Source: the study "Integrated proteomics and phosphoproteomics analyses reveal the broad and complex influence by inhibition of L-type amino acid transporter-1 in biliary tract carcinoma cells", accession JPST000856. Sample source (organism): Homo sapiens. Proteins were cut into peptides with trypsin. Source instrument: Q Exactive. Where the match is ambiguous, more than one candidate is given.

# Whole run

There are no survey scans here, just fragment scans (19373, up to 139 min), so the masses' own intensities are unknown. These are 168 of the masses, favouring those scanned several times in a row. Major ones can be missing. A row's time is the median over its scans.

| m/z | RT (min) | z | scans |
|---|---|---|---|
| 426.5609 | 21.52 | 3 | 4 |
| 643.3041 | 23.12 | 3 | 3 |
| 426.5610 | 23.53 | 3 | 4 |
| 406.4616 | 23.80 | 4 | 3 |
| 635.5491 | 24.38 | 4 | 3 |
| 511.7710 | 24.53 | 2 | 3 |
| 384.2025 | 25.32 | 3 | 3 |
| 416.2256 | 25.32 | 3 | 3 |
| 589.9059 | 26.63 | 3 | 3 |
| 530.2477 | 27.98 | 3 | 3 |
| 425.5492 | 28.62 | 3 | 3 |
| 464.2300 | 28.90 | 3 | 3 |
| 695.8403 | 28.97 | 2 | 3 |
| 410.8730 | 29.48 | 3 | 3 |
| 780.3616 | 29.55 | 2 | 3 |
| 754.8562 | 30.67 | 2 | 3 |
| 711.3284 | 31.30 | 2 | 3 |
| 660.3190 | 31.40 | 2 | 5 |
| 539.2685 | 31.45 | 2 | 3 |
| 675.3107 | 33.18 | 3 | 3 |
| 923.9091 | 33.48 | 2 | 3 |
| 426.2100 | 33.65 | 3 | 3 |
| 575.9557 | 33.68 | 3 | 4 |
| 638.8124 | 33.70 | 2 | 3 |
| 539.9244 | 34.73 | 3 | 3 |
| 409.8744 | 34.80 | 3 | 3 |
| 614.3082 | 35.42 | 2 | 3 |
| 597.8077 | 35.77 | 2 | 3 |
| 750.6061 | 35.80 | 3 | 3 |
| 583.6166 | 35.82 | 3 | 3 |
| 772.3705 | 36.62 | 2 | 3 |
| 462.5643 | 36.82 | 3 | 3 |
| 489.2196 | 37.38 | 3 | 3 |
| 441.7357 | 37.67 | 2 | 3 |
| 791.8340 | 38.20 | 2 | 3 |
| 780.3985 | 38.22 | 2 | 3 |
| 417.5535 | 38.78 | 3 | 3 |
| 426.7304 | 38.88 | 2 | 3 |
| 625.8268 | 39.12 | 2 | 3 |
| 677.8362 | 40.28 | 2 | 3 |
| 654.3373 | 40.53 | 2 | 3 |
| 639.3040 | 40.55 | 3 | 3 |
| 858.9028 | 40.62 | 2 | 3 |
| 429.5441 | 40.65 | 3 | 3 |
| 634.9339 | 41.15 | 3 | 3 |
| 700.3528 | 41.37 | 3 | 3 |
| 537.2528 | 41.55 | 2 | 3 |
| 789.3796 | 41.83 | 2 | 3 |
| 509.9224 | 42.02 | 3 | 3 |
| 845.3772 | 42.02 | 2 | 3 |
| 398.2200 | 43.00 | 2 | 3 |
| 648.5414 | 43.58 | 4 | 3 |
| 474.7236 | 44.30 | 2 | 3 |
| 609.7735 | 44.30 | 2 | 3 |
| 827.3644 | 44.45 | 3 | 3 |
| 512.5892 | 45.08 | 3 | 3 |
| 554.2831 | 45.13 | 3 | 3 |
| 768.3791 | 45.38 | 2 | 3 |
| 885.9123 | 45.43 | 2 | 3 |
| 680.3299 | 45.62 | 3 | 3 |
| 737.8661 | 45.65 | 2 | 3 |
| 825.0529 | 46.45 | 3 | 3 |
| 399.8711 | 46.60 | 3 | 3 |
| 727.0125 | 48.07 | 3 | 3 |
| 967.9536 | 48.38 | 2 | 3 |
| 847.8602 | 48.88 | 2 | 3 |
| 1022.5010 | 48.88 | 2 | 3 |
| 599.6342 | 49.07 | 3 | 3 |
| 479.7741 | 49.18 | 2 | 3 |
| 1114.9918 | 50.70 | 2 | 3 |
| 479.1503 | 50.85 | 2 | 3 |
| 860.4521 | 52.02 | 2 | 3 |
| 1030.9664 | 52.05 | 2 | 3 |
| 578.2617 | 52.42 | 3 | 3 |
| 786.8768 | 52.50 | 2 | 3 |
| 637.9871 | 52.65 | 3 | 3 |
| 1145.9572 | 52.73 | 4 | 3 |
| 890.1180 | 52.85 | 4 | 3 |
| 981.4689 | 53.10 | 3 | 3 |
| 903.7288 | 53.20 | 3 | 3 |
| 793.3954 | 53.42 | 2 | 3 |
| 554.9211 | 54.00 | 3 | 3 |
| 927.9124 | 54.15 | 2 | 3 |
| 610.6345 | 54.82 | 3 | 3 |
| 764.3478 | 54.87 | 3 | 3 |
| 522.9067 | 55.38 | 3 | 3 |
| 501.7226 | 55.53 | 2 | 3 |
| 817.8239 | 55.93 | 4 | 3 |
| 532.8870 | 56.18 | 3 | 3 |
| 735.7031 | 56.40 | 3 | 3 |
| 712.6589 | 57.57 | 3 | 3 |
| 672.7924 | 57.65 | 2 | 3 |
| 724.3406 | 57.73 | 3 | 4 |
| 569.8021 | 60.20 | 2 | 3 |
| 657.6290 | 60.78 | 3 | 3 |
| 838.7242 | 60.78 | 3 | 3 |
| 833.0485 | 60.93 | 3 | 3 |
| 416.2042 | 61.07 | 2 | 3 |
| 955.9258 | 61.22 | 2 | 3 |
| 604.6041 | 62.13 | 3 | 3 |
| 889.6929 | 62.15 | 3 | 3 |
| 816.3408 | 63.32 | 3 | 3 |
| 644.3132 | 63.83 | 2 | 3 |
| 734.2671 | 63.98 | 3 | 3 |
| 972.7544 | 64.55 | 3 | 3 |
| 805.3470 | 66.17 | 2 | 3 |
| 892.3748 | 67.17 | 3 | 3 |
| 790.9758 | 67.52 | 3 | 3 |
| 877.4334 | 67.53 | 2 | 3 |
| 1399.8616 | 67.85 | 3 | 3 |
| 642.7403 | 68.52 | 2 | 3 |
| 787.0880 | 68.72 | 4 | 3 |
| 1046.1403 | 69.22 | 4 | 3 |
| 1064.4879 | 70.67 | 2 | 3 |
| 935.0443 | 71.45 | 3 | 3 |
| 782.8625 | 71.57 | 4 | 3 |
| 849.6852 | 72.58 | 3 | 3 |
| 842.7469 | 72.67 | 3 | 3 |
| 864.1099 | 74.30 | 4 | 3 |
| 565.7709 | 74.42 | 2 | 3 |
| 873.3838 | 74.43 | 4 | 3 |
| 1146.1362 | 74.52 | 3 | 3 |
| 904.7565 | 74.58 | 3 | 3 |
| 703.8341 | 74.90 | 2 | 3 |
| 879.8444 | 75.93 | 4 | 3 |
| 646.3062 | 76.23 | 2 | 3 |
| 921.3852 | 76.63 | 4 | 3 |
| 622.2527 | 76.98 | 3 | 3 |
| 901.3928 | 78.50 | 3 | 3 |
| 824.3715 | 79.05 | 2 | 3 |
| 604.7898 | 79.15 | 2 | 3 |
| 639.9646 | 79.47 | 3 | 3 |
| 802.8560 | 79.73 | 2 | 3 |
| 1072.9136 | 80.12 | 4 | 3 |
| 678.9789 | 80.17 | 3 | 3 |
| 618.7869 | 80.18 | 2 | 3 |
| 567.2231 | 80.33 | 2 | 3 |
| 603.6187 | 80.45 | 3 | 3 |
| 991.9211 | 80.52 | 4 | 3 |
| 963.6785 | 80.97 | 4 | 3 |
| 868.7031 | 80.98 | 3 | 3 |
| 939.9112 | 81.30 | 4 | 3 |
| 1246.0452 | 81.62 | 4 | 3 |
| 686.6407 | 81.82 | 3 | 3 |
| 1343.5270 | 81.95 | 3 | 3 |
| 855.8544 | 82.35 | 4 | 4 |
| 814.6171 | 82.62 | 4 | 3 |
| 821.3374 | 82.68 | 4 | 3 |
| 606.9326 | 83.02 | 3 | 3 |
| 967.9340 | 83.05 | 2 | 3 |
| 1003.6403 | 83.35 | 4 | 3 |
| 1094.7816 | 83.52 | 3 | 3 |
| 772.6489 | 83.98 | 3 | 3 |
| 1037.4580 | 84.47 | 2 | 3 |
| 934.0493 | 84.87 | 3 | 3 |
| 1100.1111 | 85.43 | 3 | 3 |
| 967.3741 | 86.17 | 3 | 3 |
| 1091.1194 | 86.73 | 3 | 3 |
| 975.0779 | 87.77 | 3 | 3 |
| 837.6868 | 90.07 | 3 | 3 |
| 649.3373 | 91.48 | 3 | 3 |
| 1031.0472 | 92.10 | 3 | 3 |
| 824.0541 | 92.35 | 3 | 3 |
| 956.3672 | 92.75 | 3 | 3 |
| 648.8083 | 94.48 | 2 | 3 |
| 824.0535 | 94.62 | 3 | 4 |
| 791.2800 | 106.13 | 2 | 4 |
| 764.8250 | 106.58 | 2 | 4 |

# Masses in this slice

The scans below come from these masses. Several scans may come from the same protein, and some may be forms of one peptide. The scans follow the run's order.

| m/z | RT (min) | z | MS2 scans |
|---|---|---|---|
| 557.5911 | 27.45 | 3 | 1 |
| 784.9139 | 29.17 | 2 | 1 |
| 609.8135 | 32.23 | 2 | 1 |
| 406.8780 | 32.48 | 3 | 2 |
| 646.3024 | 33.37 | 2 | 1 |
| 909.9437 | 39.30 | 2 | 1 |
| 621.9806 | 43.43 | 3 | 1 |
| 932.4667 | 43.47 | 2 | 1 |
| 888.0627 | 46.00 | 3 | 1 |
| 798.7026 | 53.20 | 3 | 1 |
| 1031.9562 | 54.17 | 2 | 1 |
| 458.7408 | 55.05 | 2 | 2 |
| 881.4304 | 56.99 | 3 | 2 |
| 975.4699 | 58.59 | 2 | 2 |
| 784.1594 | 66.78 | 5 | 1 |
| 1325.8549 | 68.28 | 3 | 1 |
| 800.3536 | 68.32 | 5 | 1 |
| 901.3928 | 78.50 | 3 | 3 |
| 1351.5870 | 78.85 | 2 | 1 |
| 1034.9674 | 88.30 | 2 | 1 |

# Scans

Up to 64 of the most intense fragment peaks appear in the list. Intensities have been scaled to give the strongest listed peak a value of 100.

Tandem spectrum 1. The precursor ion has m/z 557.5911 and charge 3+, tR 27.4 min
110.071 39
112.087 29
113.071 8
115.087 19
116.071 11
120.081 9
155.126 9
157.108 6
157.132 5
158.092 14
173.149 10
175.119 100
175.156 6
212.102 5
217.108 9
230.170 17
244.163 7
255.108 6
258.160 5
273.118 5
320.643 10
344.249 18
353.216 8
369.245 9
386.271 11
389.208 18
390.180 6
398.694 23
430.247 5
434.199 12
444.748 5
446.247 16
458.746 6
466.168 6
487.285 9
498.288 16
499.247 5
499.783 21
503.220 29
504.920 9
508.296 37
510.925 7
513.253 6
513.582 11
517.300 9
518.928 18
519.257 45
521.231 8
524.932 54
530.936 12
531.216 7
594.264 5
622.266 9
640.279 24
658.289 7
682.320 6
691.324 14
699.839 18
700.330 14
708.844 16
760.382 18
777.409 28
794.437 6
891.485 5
Explained peaks:
y1 +R: 175.119
y4 +GSD: 434.199
b1 +[TMT6plex]-R: 386.271
b2++ +E: 258.160
b4 +FD: 777.409
b4++: 389.208
y1-H2O: 157.108
y1-NH3: 158.092
y2-NH3: 273.118
y5-H3PO4: 503.220
y6-H3PO4: 640.279
y6-H3PO4++: 320.643
y7-H3PO4++: 398.694
y10-H3PO4++: 594.264
b2-NH3: 498.288
b4-NH3: 760.382
b5-NH3++: 458.746
b10-H3PO4++: 699.839
prec-H3PO4+++: 524.932
imm H: 110.071
imm R-NH3: 112.087
imm F: 120.081
tag ion: 230.170
What it could be:
1. [TMT6plex]-REFDRHS[Phospho]GSDR [90%]
2. [TMT6plex]-REFDRHSGS[Phospho]DR [5%]
The doubt is over which residue is modified.
From: SERPINE1 mRNA-binding protein 1 (SERBP1, Q8NC51)

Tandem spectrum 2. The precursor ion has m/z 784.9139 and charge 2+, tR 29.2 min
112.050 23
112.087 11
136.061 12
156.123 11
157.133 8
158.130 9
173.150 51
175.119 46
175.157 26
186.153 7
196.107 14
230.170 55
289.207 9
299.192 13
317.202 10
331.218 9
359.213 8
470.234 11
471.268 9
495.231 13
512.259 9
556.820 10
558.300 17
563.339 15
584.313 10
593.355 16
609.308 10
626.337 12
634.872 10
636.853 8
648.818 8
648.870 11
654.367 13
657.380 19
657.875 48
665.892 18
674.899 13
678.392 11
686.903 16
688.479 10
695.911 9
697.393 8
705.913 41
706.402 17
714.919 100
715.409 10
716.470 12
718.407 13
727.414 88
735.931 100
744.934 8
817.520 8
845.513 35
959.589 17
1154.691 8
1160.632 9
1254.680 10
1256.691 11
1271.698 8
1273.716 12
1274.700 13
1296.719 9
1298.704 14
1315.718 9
Explained peaks:
y1 +R: 175.119
b1 +[TMT6plex]-E: 359.213
b2 +K[TMT6plex]: 716.470
b3 +E: 845.513
y5-H3PO4: 626.337
y7-H3PO4++: 556.820
b7-H3PO4: 1296.719
b7-H3PO4++: 648.870
a1: 331.218
a2: 688.479
a3: 817.520
prec-H3PO4++: 735.931
imm R-NH3: 112.087
tag ion: 230.170
What it could be:
1. [TMT6plex]-EK[TMT6plex]EPS[Phospho]RER [95%]
From: THO complex subunit 2 (THOC2, Q8NI27)

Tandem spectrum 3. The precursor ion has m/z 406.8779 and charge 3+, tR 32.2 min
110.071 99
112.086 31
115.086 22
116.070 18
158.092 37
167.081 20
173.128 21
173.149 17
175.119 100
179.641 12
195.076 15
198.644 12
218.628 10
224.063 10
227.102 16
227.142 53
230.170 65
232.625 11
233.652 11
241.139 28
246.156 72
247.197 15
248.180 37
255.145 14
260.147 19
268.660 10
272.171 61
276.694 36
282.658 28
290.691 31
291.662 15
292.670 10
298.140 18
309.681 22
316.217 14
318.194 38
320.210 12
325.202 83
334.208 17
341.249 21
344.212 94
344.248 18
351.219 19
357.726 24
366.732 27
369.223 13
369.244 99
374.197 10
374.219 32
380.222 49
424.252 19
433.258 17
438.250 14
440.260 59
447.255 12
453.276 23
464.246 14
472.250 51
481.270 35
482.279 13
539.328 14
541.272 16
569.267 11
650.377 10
Explained peaks:
y1 +R: 175.119
y2 +P: 272.171
b1 +[TMT6plex]-N: 344.212
b2 +H: 481.270
b2++: 241.139
b3++ +T: 291.662
y1-NH3: 158.092
y2-NH3: 255.145
y4-H3PO4: 440.260
y5-H3PO4: 539.328
b2-NH3: 464.246
b2-NH3++: 232.625
b3-H2O++: 282.658
a1: 316.217
a2: 453.276
prec-H3PO4+++: 374.219
imm H: 110.071
imm R-NH3: 112.086
tag ion: 230.170
What it could be:
1. [TMT6plex]-NHTVVS[Phospho]PR [99%]
From: DNA polymerase theta (POLQ, O75417)

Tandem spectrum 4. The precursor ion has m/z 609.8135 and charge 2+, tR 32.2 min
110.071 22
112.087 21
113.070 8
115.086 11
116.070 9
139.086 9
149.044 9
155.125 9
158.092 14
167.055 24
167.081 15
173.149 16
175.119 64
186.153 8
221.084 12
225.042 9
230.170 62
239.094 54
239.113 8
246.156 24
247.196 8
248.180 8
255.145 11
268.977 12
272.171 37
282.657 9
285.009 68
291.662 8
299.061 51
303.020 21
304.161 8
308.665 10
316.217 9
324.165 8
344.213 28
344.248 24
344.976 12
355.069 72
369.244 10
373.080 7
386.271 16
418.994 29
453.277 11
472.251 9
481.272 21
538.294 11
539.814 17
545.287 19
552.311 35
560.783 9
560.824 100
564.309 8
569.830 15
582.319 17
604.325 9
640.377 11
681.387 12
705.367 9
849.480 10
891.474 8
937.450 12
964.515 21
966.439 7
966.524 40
The same neutral mass as scan 3, in a different charge state and at about the same time. Recurring here: that scan's b1, b2, y1 and y2.
Explained peaks:
y1 +R: 175.119
y2 +P: 272.171
b1 +[TMT6plex]-N: 344.213
b2 +H: 481.272
b3 +T: 582.319
b4 +V: 681.387
y1-NH3: 158.092
y2-NH3: 255.145
y6-H3PO4: 640.377
b3-H2O: 564.309
b6-H3PO4: 849.480
a1: 316.217
a2: 453.277
prec-H3PO4++: 560.824
imm H: 110.071
imm R-NH3: 112.087
tag ion: 230.170
What it could be:
1. [TMT6plex]-NHTVVS[Phospho]PR [99%]
From: DNA polymerase theta (POLQ, O75417)

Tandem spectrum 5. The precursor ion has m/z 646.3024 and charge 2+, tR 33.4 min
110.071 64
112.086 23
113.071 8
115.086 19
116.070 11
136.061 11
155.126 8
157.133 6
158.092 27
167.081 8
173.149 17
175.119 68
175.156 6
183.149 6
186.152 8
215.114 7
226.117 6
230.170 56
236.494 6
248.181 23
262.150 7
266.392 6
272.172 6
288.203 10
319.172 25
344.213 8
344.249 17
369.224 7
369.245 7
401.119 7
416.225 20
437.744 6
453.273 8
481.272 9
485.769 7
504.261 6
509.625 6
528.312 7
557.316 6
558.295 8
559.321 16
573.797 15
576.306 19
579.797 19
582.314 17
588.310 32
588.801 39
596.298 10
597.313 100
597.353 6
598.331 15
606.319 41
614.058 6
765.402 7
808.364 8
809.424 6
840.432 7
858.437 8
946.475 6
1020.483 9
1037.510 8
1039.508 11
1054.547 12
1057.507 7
Explained peaks:
y1 +R: 175.119
y2 +S: 262.150
y3 +G: 319.172
y4 +P: 416.225
b1 +[TMT6plex]-N: 344.213
b2 +H: 481.272
b3 +D: 596.298
y1-NH3: 158.092
y6-H3PO4: 598.331
a2: 453.273
prec-H3PO4++: 597.313
imm H: 110.071
imm R-NH3: 112.086
tag ion: 230.170
What it could be:
1. [TMT6plex]-NHDLS[Phospho]PGSR [99%]
From: DNA polymerase theta (POLQ, O75417)

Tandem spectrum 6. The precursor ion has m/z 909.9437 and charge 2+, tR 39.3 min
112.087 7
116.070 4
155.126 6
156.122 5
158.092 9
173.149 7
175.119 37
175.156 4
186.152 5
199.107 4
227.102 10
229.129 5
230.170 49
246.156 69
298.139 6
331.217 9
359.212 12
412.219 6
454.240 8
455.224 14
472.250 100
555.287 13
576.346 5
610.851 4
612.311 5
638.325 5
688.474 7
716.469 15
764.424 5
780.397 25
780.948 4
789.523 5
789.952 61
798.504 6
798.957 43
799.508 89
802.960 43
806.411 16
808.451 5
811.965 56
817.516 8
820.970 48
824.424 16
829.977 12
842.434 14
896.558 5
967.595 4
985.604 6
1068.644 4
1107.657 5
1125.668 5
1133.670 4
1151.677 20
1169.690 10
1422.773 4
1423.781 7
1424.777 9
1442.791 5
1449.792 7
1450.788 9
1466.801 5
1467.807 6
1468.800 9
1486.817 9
Explained peaks:
y1 +R: 175.119
y2 +A: 246.156
y4 +PE: 472.250
b1 +[TMT6plex]-E: 359.212
b2 +K[TMT6plex]: 716.469
y1-NH3: 158.092
y2-NH3: 229.129
y4-H2O: 454.240
y4-NH3: 455.224
y5-H3PO4: 555.287
y8-H3PO4: 824.424
b3-H3PO4: 799.508
b4-H3PO4: 896.558
b5-H3PO4: 967.595
b6-H3PO4: 1068.644
a1: 331.217
a2: 688.474
int(PE-CO): 199.107
int(PE): 227.102
int(PEA): 298.139
imm R-NH3: 112.087
tag ion: 230.170
What it could be:
1. [TMT6plex]-EK[TMT6plex]T[Phospho]PATT[Phospho]PEAR [55%]
2. [TMT6plex]-EK[TMT6plex]TPAT[Phospho]T[Phospho]PEAR [40%]
The doubt is over which residue is modified.
From: THO complex subunit 2 (THOC2, Q8NI27)

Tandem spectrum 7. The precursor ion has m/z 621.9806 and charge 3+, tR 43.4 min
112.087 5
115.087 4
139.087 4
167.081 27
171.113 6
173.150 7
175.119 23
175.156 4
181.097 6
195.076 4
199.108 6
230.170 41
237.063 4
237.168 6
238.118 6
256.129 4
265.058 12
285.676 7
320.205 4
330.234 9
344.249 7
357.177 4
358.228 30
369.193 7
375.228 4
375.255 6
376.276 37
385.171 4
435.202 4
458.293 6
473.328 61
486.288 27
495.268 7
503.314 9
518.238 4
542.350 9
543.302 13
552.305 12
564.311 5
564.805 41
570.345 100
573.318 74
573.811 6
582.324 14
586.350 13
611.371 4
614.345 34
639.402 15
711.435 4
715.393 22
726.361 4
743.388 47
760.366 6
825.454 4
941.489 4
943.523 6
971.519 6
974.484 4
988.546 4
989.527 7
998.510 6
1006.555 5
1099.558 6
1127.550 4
Explained peaks:
y1 +K[TMT6plex]: 376.276
y2 +P: 473.328
y2++: 237.168
y4++ +PS[Phospho]: 369.193
b1 +[TMT6plex]-Q: 358.228
b2 +Q: 486.288
b3 +Q: 614.345
b4 +E: 743.388
b6 +PT: 941.489
b7 +G: 998.510
b8 +E: 1127.550
y3-H3PO4: 542.350
y4-H3PO4: 639.402
y4-H3PO4++: 320.205
b4-NH3: 726.361
a1: 330.234
a2: 458.293
a3: 586.350
a4: 715.393
a8: 1099.558
int(PTG-H2O): 238.118
int(PTG): 256.129
int(EPTG): 385.171
tag ion: 230.170
What it could be:
1. [TMT6plex]-QQQEPTGEPS[Phospho]PK[TMT6plex] [99%]
From: High mobility group protein HMGI-C (HMGA2, P52926)

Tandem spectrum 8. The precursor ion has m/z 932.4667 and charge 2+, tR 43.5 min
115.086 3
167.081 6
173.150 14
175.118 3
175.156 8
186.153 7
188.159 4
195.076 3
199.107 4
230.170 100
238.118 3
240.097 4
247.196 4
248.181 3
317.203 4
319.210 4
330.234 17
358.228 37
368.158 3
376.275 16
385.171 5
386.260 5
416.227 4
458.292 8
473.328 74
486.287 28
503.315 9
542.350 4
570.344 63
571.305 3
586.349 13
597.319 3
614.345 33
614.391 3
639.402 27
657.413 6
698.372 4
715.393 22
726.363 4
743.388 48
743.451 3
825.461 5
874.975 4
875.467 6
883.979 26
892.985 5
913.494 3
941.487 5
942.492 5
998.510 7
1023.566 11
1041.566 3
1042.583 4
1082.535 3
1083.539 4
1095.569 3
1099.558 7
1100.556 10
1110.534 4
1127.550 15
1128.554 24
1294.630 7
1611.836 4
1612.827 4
Same neutral mass as scan 7, at another charge and at about the same time. Recurring here: scan 7's b2, b3, b4, b6, b7, b8, y1 and y2.
Explained peaks:
y1 +K[TMT6plex]: 376.275
y2 +P: 473.328
b1 +[TMT6plex]-Q: 358.228
b2 +Q: 486.287
b3 +Q: 614.345
b4 +E: 743.388
b6 +PT: 941.487
b7 +G: 998.510
b8 +E: 1127.550
y3-H3PO4: 542.350
y4-H3PO4: 639.402
y6-H3PO4: 825.461
y8-H3PO4: 1023.566
b3-NH3: 597.319
b4-NH3: 726.363
b8-NH3: 1110.534
a1: 330.234
a2: 458.292
a3: 586.349
a4: 715.393
a6: 913.494
a8: 1099.558
int(PT): 199.107
int(EPTG): 385.171
tag ion: 230.170
b6 iso1: 942.492
What it could be:
1. [TMT6plex]-QQQEPTGEPS[Phospho]PK[TMT6plex] [99%]
From: High mobility group protein HMGI-C (HMGA2, P52926)

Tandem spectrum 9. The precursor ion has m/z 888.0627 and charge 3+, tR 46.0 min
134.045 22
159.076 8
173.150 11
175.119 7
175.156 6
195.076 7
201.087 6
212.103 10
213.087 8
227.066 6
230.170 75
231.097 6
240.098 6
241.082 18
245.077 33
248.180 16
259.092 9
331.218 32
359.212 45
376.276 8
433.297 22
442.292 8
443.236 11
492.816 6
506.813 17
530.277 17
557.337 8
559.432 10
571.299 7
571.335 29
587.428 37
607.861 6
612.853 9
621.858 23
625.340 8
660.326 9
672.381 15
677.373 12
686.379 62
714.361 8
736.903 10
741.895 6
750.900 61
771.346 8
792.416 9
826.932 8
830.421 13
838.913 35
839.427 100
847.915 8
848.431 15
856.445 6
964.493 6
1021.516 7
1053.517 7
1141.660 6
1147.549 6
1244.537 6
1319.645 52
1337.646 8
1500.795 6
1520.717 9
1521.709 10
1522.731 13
Explained peaks:
y1 +D: 134.045
b1 +[TMT6plex]-K[TMT6plex]: 587.428
b4++ +PAQ: 442.292
b5++ +E: 506.813
b6 +E: 1141.660
b6++: 571.335
b7++ +T: 621.858
b8++ +E: 686.379
b9 +E: 1500.795
b9++: 750.900
y2-H2O: 245.077
b7-H2O++: 612.853
b8-H2O++: 677.373
b9-H2O++: 741.895
b10-H3PO4++: 792.416
a1: 559.432
tag ion: 230.170
What it could be:
1. [TMT6plex]-K[TMT6plex]PAQEETEET[Phospho]SSQESAEED [35%]
2. [TMT6plex]-K[TMT6plex]PAQEETEETSSQES[Phospho]AEED [30%]
3. [TMT6plex]-K[TMT6plex]PAQEETEETSS[Phospho]QESAEED [15%]
4. [TMT6plex]-K[TMT6plex]PAQEETEETS[Phospho]SQESAEED [10%]
The doubt is over which residue is modified.
From: High mobility group protein HMGI-C (HMGA2, P52926)

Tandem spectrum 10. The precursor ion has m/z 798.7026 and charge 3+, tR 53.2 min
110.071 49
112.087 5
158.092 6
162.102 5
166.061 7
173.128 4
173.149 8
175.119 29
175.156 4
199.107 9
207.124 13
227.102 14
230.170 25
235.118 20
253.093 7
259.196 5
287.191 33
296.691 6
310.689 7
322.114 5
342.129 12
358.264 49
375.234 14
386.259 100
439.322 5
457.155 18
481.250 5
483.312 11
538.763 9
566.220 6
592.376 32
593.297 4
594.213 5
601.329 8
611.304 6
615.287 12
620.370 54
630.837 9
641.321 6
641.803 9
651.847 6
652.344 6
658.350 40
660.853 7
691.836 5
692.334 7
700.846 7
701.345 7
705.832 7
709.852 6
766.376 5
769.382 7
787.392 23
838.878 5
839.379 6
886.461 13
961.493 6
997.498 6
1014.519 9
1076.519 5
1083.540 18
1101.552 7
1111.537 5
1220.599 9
Explained peaks:
y1 +R: 175.119
y3 +SL: 375.234
y5 +PE: 601.329
y6 +G: 658.350
y7 +E: 787.392
y8 +V: 886.461
y9 +Q: 1014.519
b1 +[TMT6plex]-G: 287.191
b2 +V: 386.259
b3 +P: 483.312
b4 +H: 620.370
b4++: 310.689
b7 +PED: 961.493
b7++: 481.250
b8 +D: 1076.519
b8++: 538.763
y1-NH3: 158.092
y6-NH3: 641.321
y7-H2O: 769.382
y9-NH3: 997.498
y10-H3PO4: 1083.540
y11-H3PO4: 1220.599
y15-H3PO4++: 838.878
b10-H3PO4++: 641.803
b11-H3PO4++: 705.832
a1: 259.196
a2: 358.264
a4: 592.376
int(PE-CO): 199.107
int(PH-CO): 207.124
int(PE): 227.102
int(PH): 235.118
int(DH): 253.093
int(PED): 342.129
int(PEDD): 457.155
int(PEDDH): 594.213
imm H: 110.071
imm R-NH3: 112.087
tag ion: 230.170
y15-H3PO4++ iso1: 839.379
What it could be:
1. [TMT6plex]-GVPHPEDDHS[Phospho]QVEGPESLR [99%]
From: Pyridoxal-dependent decarboxylase domain-containing protein 1 (PDXDC1, Q6P996)

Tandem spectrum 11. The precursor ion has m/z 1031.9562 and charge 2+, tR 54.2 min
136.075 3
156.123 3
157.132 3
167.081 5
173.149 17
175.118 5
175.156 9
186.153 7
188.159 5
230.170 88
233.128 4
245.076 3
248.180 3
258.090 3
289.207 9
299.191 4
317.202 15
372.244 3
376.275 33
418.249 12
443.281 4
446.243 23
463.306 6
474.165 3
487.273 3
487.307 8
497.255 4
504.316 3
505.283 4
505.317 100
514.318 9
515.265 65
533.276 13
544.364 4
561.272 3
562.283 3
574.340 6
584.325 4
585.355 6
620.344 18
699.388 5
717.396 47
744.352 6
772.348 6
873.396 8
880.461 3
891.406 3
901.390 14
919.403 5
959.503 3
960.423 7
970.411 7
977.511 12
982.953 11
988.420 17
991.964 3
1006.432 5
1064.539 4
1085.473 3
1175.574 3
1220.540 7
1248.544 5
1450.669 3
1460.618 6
Explained peaks:
y1 +K[TMT6plex]: 376.275
y2 +E: 505.317
y3 +N[Deamidated]: 620.344
y4 +P: 717.396
y5 +Y[Phospho]: 960.423
b1 +[TMT6plex]-S: 317.202
b2 +E: 446.243
b3 +S: 533.276
b6 +PC[Carbamidomethyl]E: 919.403
b7 +S: 1006.432
y2-H2O: 487.307
y4-H2O: 699.388
b3-H2O: 515.265
b5-H2O: 772.348
b6-H2O: 901.390
b7-H2O: 988.420
b8-H2O: 1085.473
a1: 289.207
a2: 418.249
a3: 505.283
a6: 891.406
int(N[Deamidated]E): 245.076
int(PC[Carbamidomethyl]): 258.090
int(ESPC[Carbamidomethyl]): 474.165
imm Y: 136.075
tag ion: 230.170
What it could be:
1. [TMT6plex]-SESPC[Carbamidomethyl]ESPY[Phospho]PN[Deamidated]EK[TMT6plex] [80%]
2. another sequence or form [20%]
From: THO complex subunit 2 (THOC2, Q8NI27), if the peptide is right

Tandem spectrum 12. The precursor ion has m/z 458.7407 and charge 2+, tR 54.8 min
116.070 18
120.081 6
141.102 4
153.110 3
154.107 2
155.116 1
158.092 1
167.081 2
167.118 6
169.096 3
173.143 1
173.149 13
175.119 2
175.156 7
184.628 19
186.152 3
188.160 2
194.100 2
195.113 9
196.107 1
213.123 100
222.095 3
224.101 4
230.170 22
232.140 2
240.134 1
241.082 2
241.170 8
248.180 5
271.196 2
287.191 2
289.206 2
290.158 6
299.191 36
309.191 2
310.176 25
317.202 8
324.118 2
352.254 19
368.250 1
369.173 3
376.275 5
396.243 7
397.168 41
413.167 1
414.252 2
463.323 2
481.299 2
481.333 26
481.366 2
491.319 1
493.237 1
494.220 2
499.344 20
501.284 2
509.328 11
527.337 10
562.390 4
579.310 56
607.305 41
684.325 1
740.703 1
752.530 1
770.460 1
Explained peaks:
y1 +R: 175.119
b2 +[Acetyl]-VA: 213.123
y1-NH3: 158.092
b2-H2O: 195.113
What it could be:
1. [Acetyl]-VAGMLMPR [85%]
2. another sequence or form [15%]
From: Plectin (PLEC, Q15149)

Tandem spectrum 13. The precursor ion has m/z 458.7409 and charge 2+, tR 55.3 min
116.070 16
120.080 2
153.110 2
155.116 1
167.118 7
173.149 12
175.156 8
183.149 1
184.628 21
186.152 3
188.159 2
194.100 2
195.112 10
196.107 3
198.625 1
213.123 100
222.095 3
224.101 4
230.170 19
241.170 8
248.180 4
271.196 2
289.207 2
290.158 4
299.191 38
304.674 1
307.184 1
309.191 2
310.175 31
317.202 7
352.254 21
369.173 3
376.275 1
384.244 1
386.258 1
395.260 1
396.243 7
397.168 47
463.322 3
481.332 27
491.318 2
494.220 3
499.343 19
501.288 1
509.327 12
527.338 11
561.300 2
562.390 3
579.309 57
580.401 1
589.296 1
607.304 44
Explained peaks:
b2 +[Acetyl]-VA: 213.123
b2-H2O: 195.112
What it could be:
1. [Acetyl]-VAGMLMPR [60%]
2. another sequence or form [40%]
From: Plectin (PLEC, Q15149), if the peptide is right

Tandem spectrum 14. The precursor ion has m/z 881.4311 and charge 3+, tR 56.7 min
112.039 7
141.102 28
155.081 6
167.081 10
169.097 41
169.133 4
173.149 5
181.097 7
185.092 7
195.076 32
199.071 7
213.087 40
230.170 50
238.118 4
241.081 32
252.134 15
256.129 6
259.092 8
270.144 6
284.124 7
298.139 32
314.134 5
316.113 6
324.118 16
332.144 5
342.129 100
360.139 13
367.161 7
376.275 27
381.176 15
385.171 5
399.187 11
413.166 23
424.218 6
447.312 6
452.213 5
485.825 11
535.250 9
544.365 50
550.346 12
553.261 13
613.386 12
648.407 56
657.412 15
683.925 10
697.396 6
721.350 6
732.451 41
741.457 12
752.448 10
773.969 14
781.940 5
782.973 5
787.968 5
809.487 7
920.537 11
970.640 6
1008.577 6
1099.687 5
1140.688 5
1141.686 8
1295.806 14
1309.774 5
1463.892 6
Explained peaks:
y1 +K[TMT6plex]: 376.275
y2 +A: 447.312
y3 +P: 544.365
y8++: 697.396
b2 +[Acetyl]-SE: 259.092
b3 +T: 360.139
y4-H3PO4: 613.386
y5-H3PO4: 970.640
y5-H3PO4++: 485.825
y6-H3PO4: 1099.687
y6-H3PO4++: 550.346
y8-H3PO4: 1295.806
y8-H3PO4++: 648.407
y9-H3PO4++: 683.925
y10-H3PO4: 1463.892
y10-H3PO4++: 732.451
y11-H3PO4++: 782.973
b2-H2O: 241.081
b3-H2O: 342.129
b4-H2O: 413.166
a3: 332.144
int(AP-CO): 141.102
int(AP): 169.097
int(TAP-H2O): 252.134
int(TAP): 270.144
int(PAE): 298.139
int(ETAP): 399.187
tag ion: 230.170
What it could be:
1. [Acetyl]-SETAPAET[Phospho]ATPAPVEK[TMT6plex]S[Phospho]PAK[TMT6plex] [75%]
2. [Acetyl]-SETAPAETAT[Phospho]PAPVEK[TMT6plex]S[Phospho]PAK[TMT6plex] [20%]
The doubt is over which residue is modified.
From: Histone H1.5 (H1-5, P16401)

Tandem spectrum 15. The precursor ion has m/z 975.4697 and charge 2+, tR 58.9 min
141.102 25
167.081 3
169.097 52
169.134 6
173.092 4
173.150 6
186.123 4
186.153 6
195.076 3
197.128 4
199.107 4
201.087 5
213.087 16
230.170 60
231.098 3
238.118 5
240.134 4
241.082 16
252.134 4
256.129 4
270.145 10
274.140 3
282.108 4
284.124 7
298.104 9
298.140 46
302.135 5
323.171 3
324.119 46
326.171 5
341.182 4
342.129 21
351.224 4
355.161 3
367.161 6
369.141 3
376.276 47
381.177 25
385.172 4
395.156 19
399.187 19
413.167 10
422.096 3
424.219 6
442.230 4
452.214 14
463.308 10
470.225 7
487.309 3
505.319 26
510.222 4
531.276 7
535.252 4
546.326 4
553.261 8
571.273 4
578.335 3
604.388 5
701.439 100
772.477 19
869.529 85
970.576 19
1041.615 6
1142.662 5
Explained peaks:
y1 +K[TMT6plex]: 376.276
y2 +E: 505.319
y3 +V: 604.388
y4 +P: 701.439
y5 +A: 772.477
y6 +P: 869.529
y7 +T: 970.576
y8 +A: 1041.615
y9 +T: 1142.662
y2-H2O: 487.309
b2-H3PO4: 241.082
b3-H3PO4: 342.129
b3-H2O: 422.096
b4-H3PO4: 413.167
b5-H3PO4: 510.222
int(AP-CO): 141.102
int(AP): 169.097
int(PV-CO): 169.134
int(TA): 173.092
int(PV): 197.128
int(TP): 199.107
int(AE): 201.087
int(ET-H2O): 213.087
int(ET): 231.098
int(APA): 240.134
int(TAP-H2O): 252.134
int(TAT-H2O): 256.129
int(TAP): 270.145
int(TAT): 274.140
int(ETA-H2O): 284.124
int(PAE): 298.140
int(ETA): 302.135
int(PVE): 326.171
int(TAPA): 341.182
int(ETAP): 399.187
int(PAETA): 470.225
int(PAETAT): 571.273
tag ion: 230.170
What it could be:
1. [Acetyl]-S[Phospho]ETAPAETATPAPVEK[TMT6plex] [85%]
2. [Acetyl]-SET[Phospho]APAETATPAPVEK[TMT6plex] [15%]
The doubt is over which residue is modified.
From: Histone H1.5 (H1-5, P16401)

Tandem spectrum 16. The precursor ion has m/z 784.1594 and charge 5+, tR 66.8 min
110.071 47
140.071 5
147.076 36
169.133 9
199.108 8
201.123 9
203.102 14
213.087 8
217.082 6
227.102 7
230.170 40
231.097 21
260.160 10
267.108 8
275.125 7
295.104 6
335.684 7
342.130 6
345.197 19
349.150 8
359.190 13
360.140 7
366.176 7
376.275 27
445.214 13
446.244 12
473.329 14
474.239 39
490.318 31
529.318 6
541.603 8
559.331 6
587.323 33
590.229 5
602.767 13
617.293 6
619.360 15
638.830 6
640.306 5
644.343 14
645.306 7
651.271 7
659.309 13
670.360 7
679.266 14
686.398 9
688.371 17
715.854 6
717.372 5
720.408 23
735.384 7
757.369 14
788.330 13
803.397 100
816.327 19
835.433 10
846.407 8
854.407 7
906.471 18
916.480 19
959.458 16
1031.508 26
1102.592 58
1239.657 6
Explained peaks:
y1 +K[TMT6plex]: 376.275
y2 +N: 490.318
y3 +E: 619.360
y4 +T: 720.408
y5 +D: 835.433
y6 +A: 906.471
y8 +PV: 1102.592
y9 +H: 1239.657
y13++: 846.407
y15++ +PE: 959.458
b1 +[TMT6plex]-D: 345.197
b2 +E: 474.239
b3 +L: 587.323
b4 +T: 688.371
b5 +D: 803.397
b6 +L: 916.480
b7 +D: 1031.508
b4-H2O: 670.360
a2: 446.244
a3: 559.331
int(PE-CO): 199.108
int(VT): 201.123
int(TE-CO): 203.102
int(TE-H2O): 213.087
int(TD): 217.082
int(PE): 227.102
int(TE): 231.097
int(EH): 267.108
int(HH): 275.125
int(TEE-H2O): 342.130
int(TEE): 360.140
int(PEGEEH): 679.266
imm H: 110.071
tag ion: 230.170
What it could be:
1. [TMT6plex]-DELTDLDQSNVTEET[Phospho]PEGEEHHPVADTENK[TMT6plex] [50%]
2. [TMT6plex]-DELTDLDQS[Phospho]NVTEETPEGEEHHPVADTENK[TMT6plex] [30%]
3. [TMT6plex]-DELTDLDQSNVT[Phospho]EETPEGEEHHPVADTENK[TMT6plex] [15%]
The doubt is over which residue is modified.
From: a variant or close relative of SERPINE1 mRNA-binding protein 1 (SERBP1, Q8NC51)

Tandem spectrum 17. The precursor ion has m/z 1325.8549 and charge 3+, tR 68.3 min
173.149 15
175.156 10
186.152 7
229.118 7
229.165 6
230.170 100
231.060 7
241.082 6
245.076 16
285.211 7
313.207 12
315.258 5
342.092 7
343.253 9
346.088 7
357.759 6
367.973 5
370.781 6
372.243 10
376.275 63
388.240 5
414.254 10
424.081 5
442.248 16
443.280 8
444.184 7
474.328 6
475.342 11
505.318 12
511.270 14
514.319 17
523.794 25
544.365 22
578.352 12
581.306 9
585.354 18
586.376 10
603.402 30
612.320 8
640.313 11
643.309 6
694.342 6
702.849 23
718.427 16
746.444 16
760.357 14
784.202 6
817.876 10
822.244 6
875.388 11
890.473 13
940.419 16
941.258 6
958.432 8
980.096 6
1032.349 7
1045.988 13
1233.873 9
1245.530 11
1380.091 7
Explained peaks: none
What it could be: not identified

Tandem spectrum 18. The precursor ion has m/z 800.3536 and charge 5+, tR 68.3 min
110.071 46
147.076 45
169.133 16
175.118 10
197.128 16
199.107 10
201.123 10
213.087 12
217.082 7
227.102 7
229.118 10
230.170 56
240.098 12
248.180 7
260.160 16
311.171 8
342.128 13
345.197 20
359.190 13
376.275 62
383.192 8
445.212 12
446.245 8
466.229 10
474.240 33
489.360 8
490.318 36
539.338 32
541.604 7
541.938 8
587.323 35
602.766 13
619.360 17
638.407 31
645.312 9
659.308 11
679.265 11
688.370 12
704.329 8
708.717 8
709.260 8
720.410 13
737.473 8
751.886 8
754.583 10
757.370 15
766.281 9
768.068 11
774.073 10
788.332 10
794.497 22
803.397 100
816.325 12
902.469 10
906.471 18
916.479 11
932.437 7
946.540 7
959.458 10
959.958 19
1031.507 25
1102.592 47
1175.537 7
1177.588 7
Explained peaks:
y1 +K[TMT6plex]: 376.275
y2 +N: 490.318
y3 +E: 619.360
y4 +T: 720.410
y6 +AD: 906.471
y8 +PV: 1102.592
y15++: 959.458
b1 +[TMT6plex]-D: 345.197
b2 +E: 474.240
b3 +L: 587.323
b4 +T: 688.370
b5 +D: 803.397
b6 +L: 916.479
b7 +D: 1031.507
a2: 446.245
int(PV-CO): 169.133
int(PV): 197.128
int(PE-CO): 199.107
int(VT): 201.123
int(TD): 217.082
int(PE): 227.102
int(DL): 229.118
int(PVAD): 383.192
int(PEGEEH): 679.265
imm H: 110.071
tag ion: 230.170
y15++ iso1: 959.958
What it could be:
1. [TMT6plex]-DELTDLDQS[Phospho]NVTEET[Phospho]PEGEEHHPVADTENK[TMT6plex] selected as M+1 [50%]
2. [TMT6plex]-DELTDLDQSNVT[Phospho]EET[Phospho]PEGEEHHPVADTENK[TMT6plex] selected as M+1 [20%]
3. [TMT6plex]-DELTDLDQS[Phospho]NVT[Phospho]EETPEGEEHHPVADTENK[TMT6plex] selected as M+1 [15%]
4. another sequence or form [15%]
The doubt is over which residue is modified.
From: a variant or close relative of SERPINE1 mRNA-binding protein 1 (SERBP1, Q8NC51)

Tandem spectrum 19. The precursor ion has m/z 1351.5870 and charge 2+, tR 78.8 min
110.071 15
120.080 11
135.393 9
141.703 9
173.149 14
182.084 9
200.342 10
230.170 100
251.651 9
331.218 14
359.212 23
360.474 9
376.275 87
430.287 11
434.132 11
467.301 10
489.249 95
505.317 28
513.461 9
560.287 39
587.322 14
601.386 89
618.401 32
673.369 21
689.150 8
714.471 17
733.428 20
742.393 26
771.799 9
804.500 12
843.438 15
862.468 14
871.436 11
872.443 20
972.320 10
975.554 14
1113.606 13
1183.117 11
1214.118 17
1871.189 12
Explained peaks:
y1 +K[TMT6plex]: 376.275
y2 +E: 505.317
y3 +L: 618.401
y4 +D: 733.428
y5 +E: 862.468
y6 +I: 975.554
b3 +[TMT6plex]-GSD: 489.249
b4 +A: 560.287
b5 +L: 673.369
b6-H3PO4: 742.393
b7-H3PO4: 871.436
imm H: 110.071
tag ion: 230.170
What it could be:
1. [TMT6plex]-GSDALS[Phospho]ETS[Phospho]SVS[Phospho]HIEDLEK[TMT6plex] [20%]
2. [TMT6plex]-GSDALS[Phospho]ETSS[Phospho]VS[Phospho]HIEDLEK[TMT6plex] [15%]
3. [TMT6plex]-GSDALS[Phospho]ETS[Phospho]S[Phospho]VSHIEDLEK[TMT6plex] [15%]
4. [TMT6plex]-GSDALS[Phospho]ET[Phospho]SSVS[Phospho]HIEDLEK[TMT6plex] [10%]
5. another sequence or form [40%]
The doubt is over which residue is modified.
From: Pyridoxal-dependent decarboxylase domain-containing protein 1 (PDXDC1, Q6P996), if the peptide is right

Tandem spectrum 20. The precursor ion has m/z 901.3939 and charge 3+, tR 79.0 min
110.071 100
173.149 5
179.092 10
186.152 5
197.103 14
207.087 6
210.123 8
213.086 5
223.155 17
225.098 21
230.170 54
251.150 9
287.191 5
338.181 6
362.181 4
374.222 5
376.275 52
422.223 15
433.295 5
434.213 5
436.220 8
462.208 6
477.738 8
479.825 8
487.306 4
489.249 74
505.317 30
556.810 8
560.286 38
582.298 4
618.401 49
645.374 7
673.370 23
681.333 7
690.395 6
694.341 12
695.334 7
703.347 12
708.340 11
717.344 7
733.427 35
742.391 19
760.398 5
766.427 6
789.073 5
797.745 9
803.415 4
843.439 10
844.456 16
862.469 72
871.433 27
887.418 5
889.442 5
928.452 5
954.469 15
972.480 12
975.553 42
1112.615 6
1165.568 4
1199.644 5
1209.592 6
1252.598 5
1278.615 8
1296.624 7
Explained peaks:
y1 +K[TMT6plex]: 376.275
y2 +E: 505.317
y3 +L: 618.401
y4 +D: 733.427
y5 +E: 862.469
y6 +I: 975.553
y7 +H: 1112.615
y7++: 556.810
y8 +S: 1199.644
b1 +[TMT6plex]-G: 287.191
b2 +S: 374.222
b3 +D: 489.249
b4 +A: 560.286
b5 +L: 673.370
b6 +S: 760.398
b7 +E: 889.442
y2-H2O: 487.306
y5-H2O: 844.456
b6-H2O: 742.391
b7-H2O: 871.433
b8-H3PO4: 972.480
a5: 645.374
int(SH-CO): 197.103
int(SH-H2O): 207.087
int(HI-CO): 223.155
int(SH): 225.098
int(HI): 251.150
int(SHI): 338.181
imm H: 110.071
tag ion: 230.170
What it could be:
1. [TMT6plex]-GSDALSET[Phospho]S[Phospho]S[Phospho]VSHIEDLEK[TMT6plex] [80%]
2. [TMT6plex]-GSDALS[Phospho]ETS[Phospho]S[Phospho]VSHIEDLEK[TMT6plex] [10%]
The doubt is over which residue is modified.
From: Pyridoxal-dependent decarboxylase domain-containing protein 1 (PDXDC1, Q6P996)

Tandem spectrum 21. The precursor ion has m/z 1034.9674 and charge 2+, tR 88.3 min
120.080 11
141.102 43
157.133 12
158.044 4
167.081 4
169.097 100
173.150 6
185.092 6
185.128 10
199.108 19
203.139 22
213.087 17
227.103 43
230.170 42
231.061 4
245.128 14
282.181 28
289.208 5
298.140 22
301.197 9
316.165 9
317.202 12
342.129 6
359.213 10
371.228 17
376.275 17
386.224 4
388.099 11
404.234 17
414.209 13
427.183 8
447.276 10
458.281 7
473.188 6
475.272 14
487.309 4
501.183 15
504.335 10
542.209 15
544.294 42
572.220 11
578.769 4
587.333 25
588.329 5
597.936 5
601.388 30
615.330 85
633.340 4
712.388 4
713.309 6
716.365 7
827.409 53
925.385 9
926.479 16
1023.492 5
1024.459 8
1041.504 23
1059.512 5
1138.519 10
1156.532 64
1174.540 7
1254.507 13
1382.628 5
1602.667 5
Explained peaks:
y2 +LA: 203.139
y4 +PA: 371.228
b1 +[TMT6plex]-S: 317.202
b2 +S: 404.234
b3 +A: 475.272
b5 +S[Phospho]A: 713.309
b7 +PD: 925.385
b8 +V: 1024.459
b10 +DD: 1254.507
y2-H2O: 185.128
b2-H2O: 386.224
b4-H3PO4: 544.294
b5-H3PO4: 615.330
b6-H3PO4: 712.388
b7-H3PO4: 827.409
b8-H3PO4: 926.479
b9-H3PO4: 1041.504
b10-H3PO4: 1156.532
b12-H3PO4: 1382.628
a1: 289.208
a3: 447.276
int(AP-CO): 141.102
int(AP): 169.097
int(PD-CO): 185.092
int(PE-CO): 199.108
int(PD): 213.087
int(PE): 227.103
int(DD): 231.061
int(FP): 245.128
int(PAL): 282.181
int(PEA): 298.140
int(AFP): 316.165
int(DPE): 342.129
int(PDVD): 427.183
int(PDVDD): 542.209
imm F: 120.080
tag ion: 230.170
What it could be:
1. [TMT6plex]-SSAS[Phospho]APDVDDPEAFPALA [99%]
From: SERPINE1 mRNA-binding protein 1 (SERBP1, Q8NC51)

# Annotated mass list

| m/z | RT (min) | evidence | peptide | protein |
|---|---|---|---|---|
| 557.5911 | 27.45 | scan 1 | [TMT6plex]-REFDRHS[Phospho]GSDR (site uncertain) | SERBP1 |
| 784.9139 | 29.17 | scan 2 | [TMT6plex]-EK[TMT6plex]EPS[Phospho]RER | THOC2 |
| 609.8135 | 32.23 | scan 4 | [TMT6plex]-NHTVVS[Phospho]PR | POLQ |
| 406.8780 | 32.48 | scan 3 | [TMT6plex]-NHTVVS[Phospho]PR | POLQ |
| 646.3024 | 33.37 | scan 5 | [TMT6plex]-NHDLS[Phospho]PGSR | POLQ |
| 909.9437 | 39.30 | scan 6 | [TMT6plex]-EK[TMT6plex]T[Phospho]PATT[Phospho]PEAR (site uncertain) | THOC2 |
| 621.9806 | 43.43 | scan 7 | [TMT6plex]-QQQEPTGEPS[Phospho]PK[TMT6plex] | HMGA2 |
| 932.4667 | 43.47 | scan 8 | [TMT6plex]-QQQEPTGEPS[Phospho]PK[TMT6plex] | HMGA2 |
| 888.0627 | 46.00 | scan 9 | [TMT6plex]-K[TMT6plex]PAQEETEET[Phospho]SSQESAEED (site uncertain) | HMGA2 |
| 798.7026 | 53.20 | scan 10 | [TMT6plex]-GVPHPEDDHS[Phospho]QVEGPESLR | PDXDC1 |
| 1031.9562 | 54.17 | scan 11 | [TMT6plex]-SESPC[Carbamidomethyl]ESPY[Phospho]PN[Deamidated]EK[TMT6plex] (uncertain) | THOC2, if the peptide is right |
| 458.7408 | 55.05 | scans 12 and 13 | [Acetyl]-VAGMLMPR | PLEC |
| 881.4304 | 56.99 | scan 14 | [Acetyl]-SETAPAET[Phospho]ATPAPVEK[TMT6plex]S[Phospho]PAK[TMT6plex] (site uncertain) | H1-5 |
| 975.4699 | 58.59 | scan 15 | [Acetyl]-S[Phospho]ETAPAETATPAPVEK[TMT6plex] (site uncertain) | H1-5 |
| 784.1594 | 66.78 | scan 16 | [TMT6plex]-DELTDLDQSNVTEET[Phospho]PEGEEHHPVADTENK[TMT6plex] (site uncertain) | a variant or close relative of SERBP1 |
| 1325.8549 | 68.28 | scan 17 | unassigned | - |
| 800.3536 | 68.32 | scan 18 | [TMT6plex]-DELTDLDQS[Phospho]NVTEET[Phospho]PEGEEHHPVADTENK[TMT6plex] selected as M+1 (site uncertain) | a variant or close relative of SERBP1 |
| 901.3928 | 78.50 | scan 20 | [TMT6plex]-GSDALSET[Phospho]S[Phospho]S[Phospho]VSHIEDLEK[TMT6plex] (site uncertain) | PDXDC1 |
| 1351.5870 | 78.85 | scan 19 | [TMT6plex]-GSDALS[Phospho]ETS[Phospho]SVS[Phospho]HIEDLEK[TMT6plex] (only a guess) | PDXDC1, if the peptide is right |
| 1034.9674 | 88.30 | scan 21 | [TMT6plex]-SSAS[Phospho]APDVDDPEAFPALA | SERBP1 |

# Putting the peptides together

- Scans 1, 16, 18 and 21: 3 peptides of SERPINE1 mRNA-binding protein 1 (SERBP1, Q8NC51) or of its close relatives.
- Scans 2 and 6: 2 peptides of THO complex subunit 2 (THOC2, Q8NI27). These scans cover residues 1283-1293 and 1360-1367 of its 1593 residues. Scan 11 may belong here too.
- Scans 3, 4 and 5: 2 peptides of DNA polymerase theta (POLQ, O75417). These scans cover residues 1582-1589 and 1782-1790 of its 2590 residues.
- Scans 7, 8 and 9: 2 peptides of High mobility group protein HMGI-C (HMGA2, P52926). These scans cover residues 35-46 and 91-109 of its 109 residues.
- Scans 10 and 20: 2 peptides of Pyridoxal-dependent decarboxylase domain-containing protein 1 (PDXDC1, Q6P996). These scans cover residues 713-731 and 770-788 of its 788 residues. Scan 19 may belong here too.
- Scans 14 and 15: 2 peptides of Histone H1.5 (H1-5, P16401). These scans cover residues 2-21 of its 226 residues.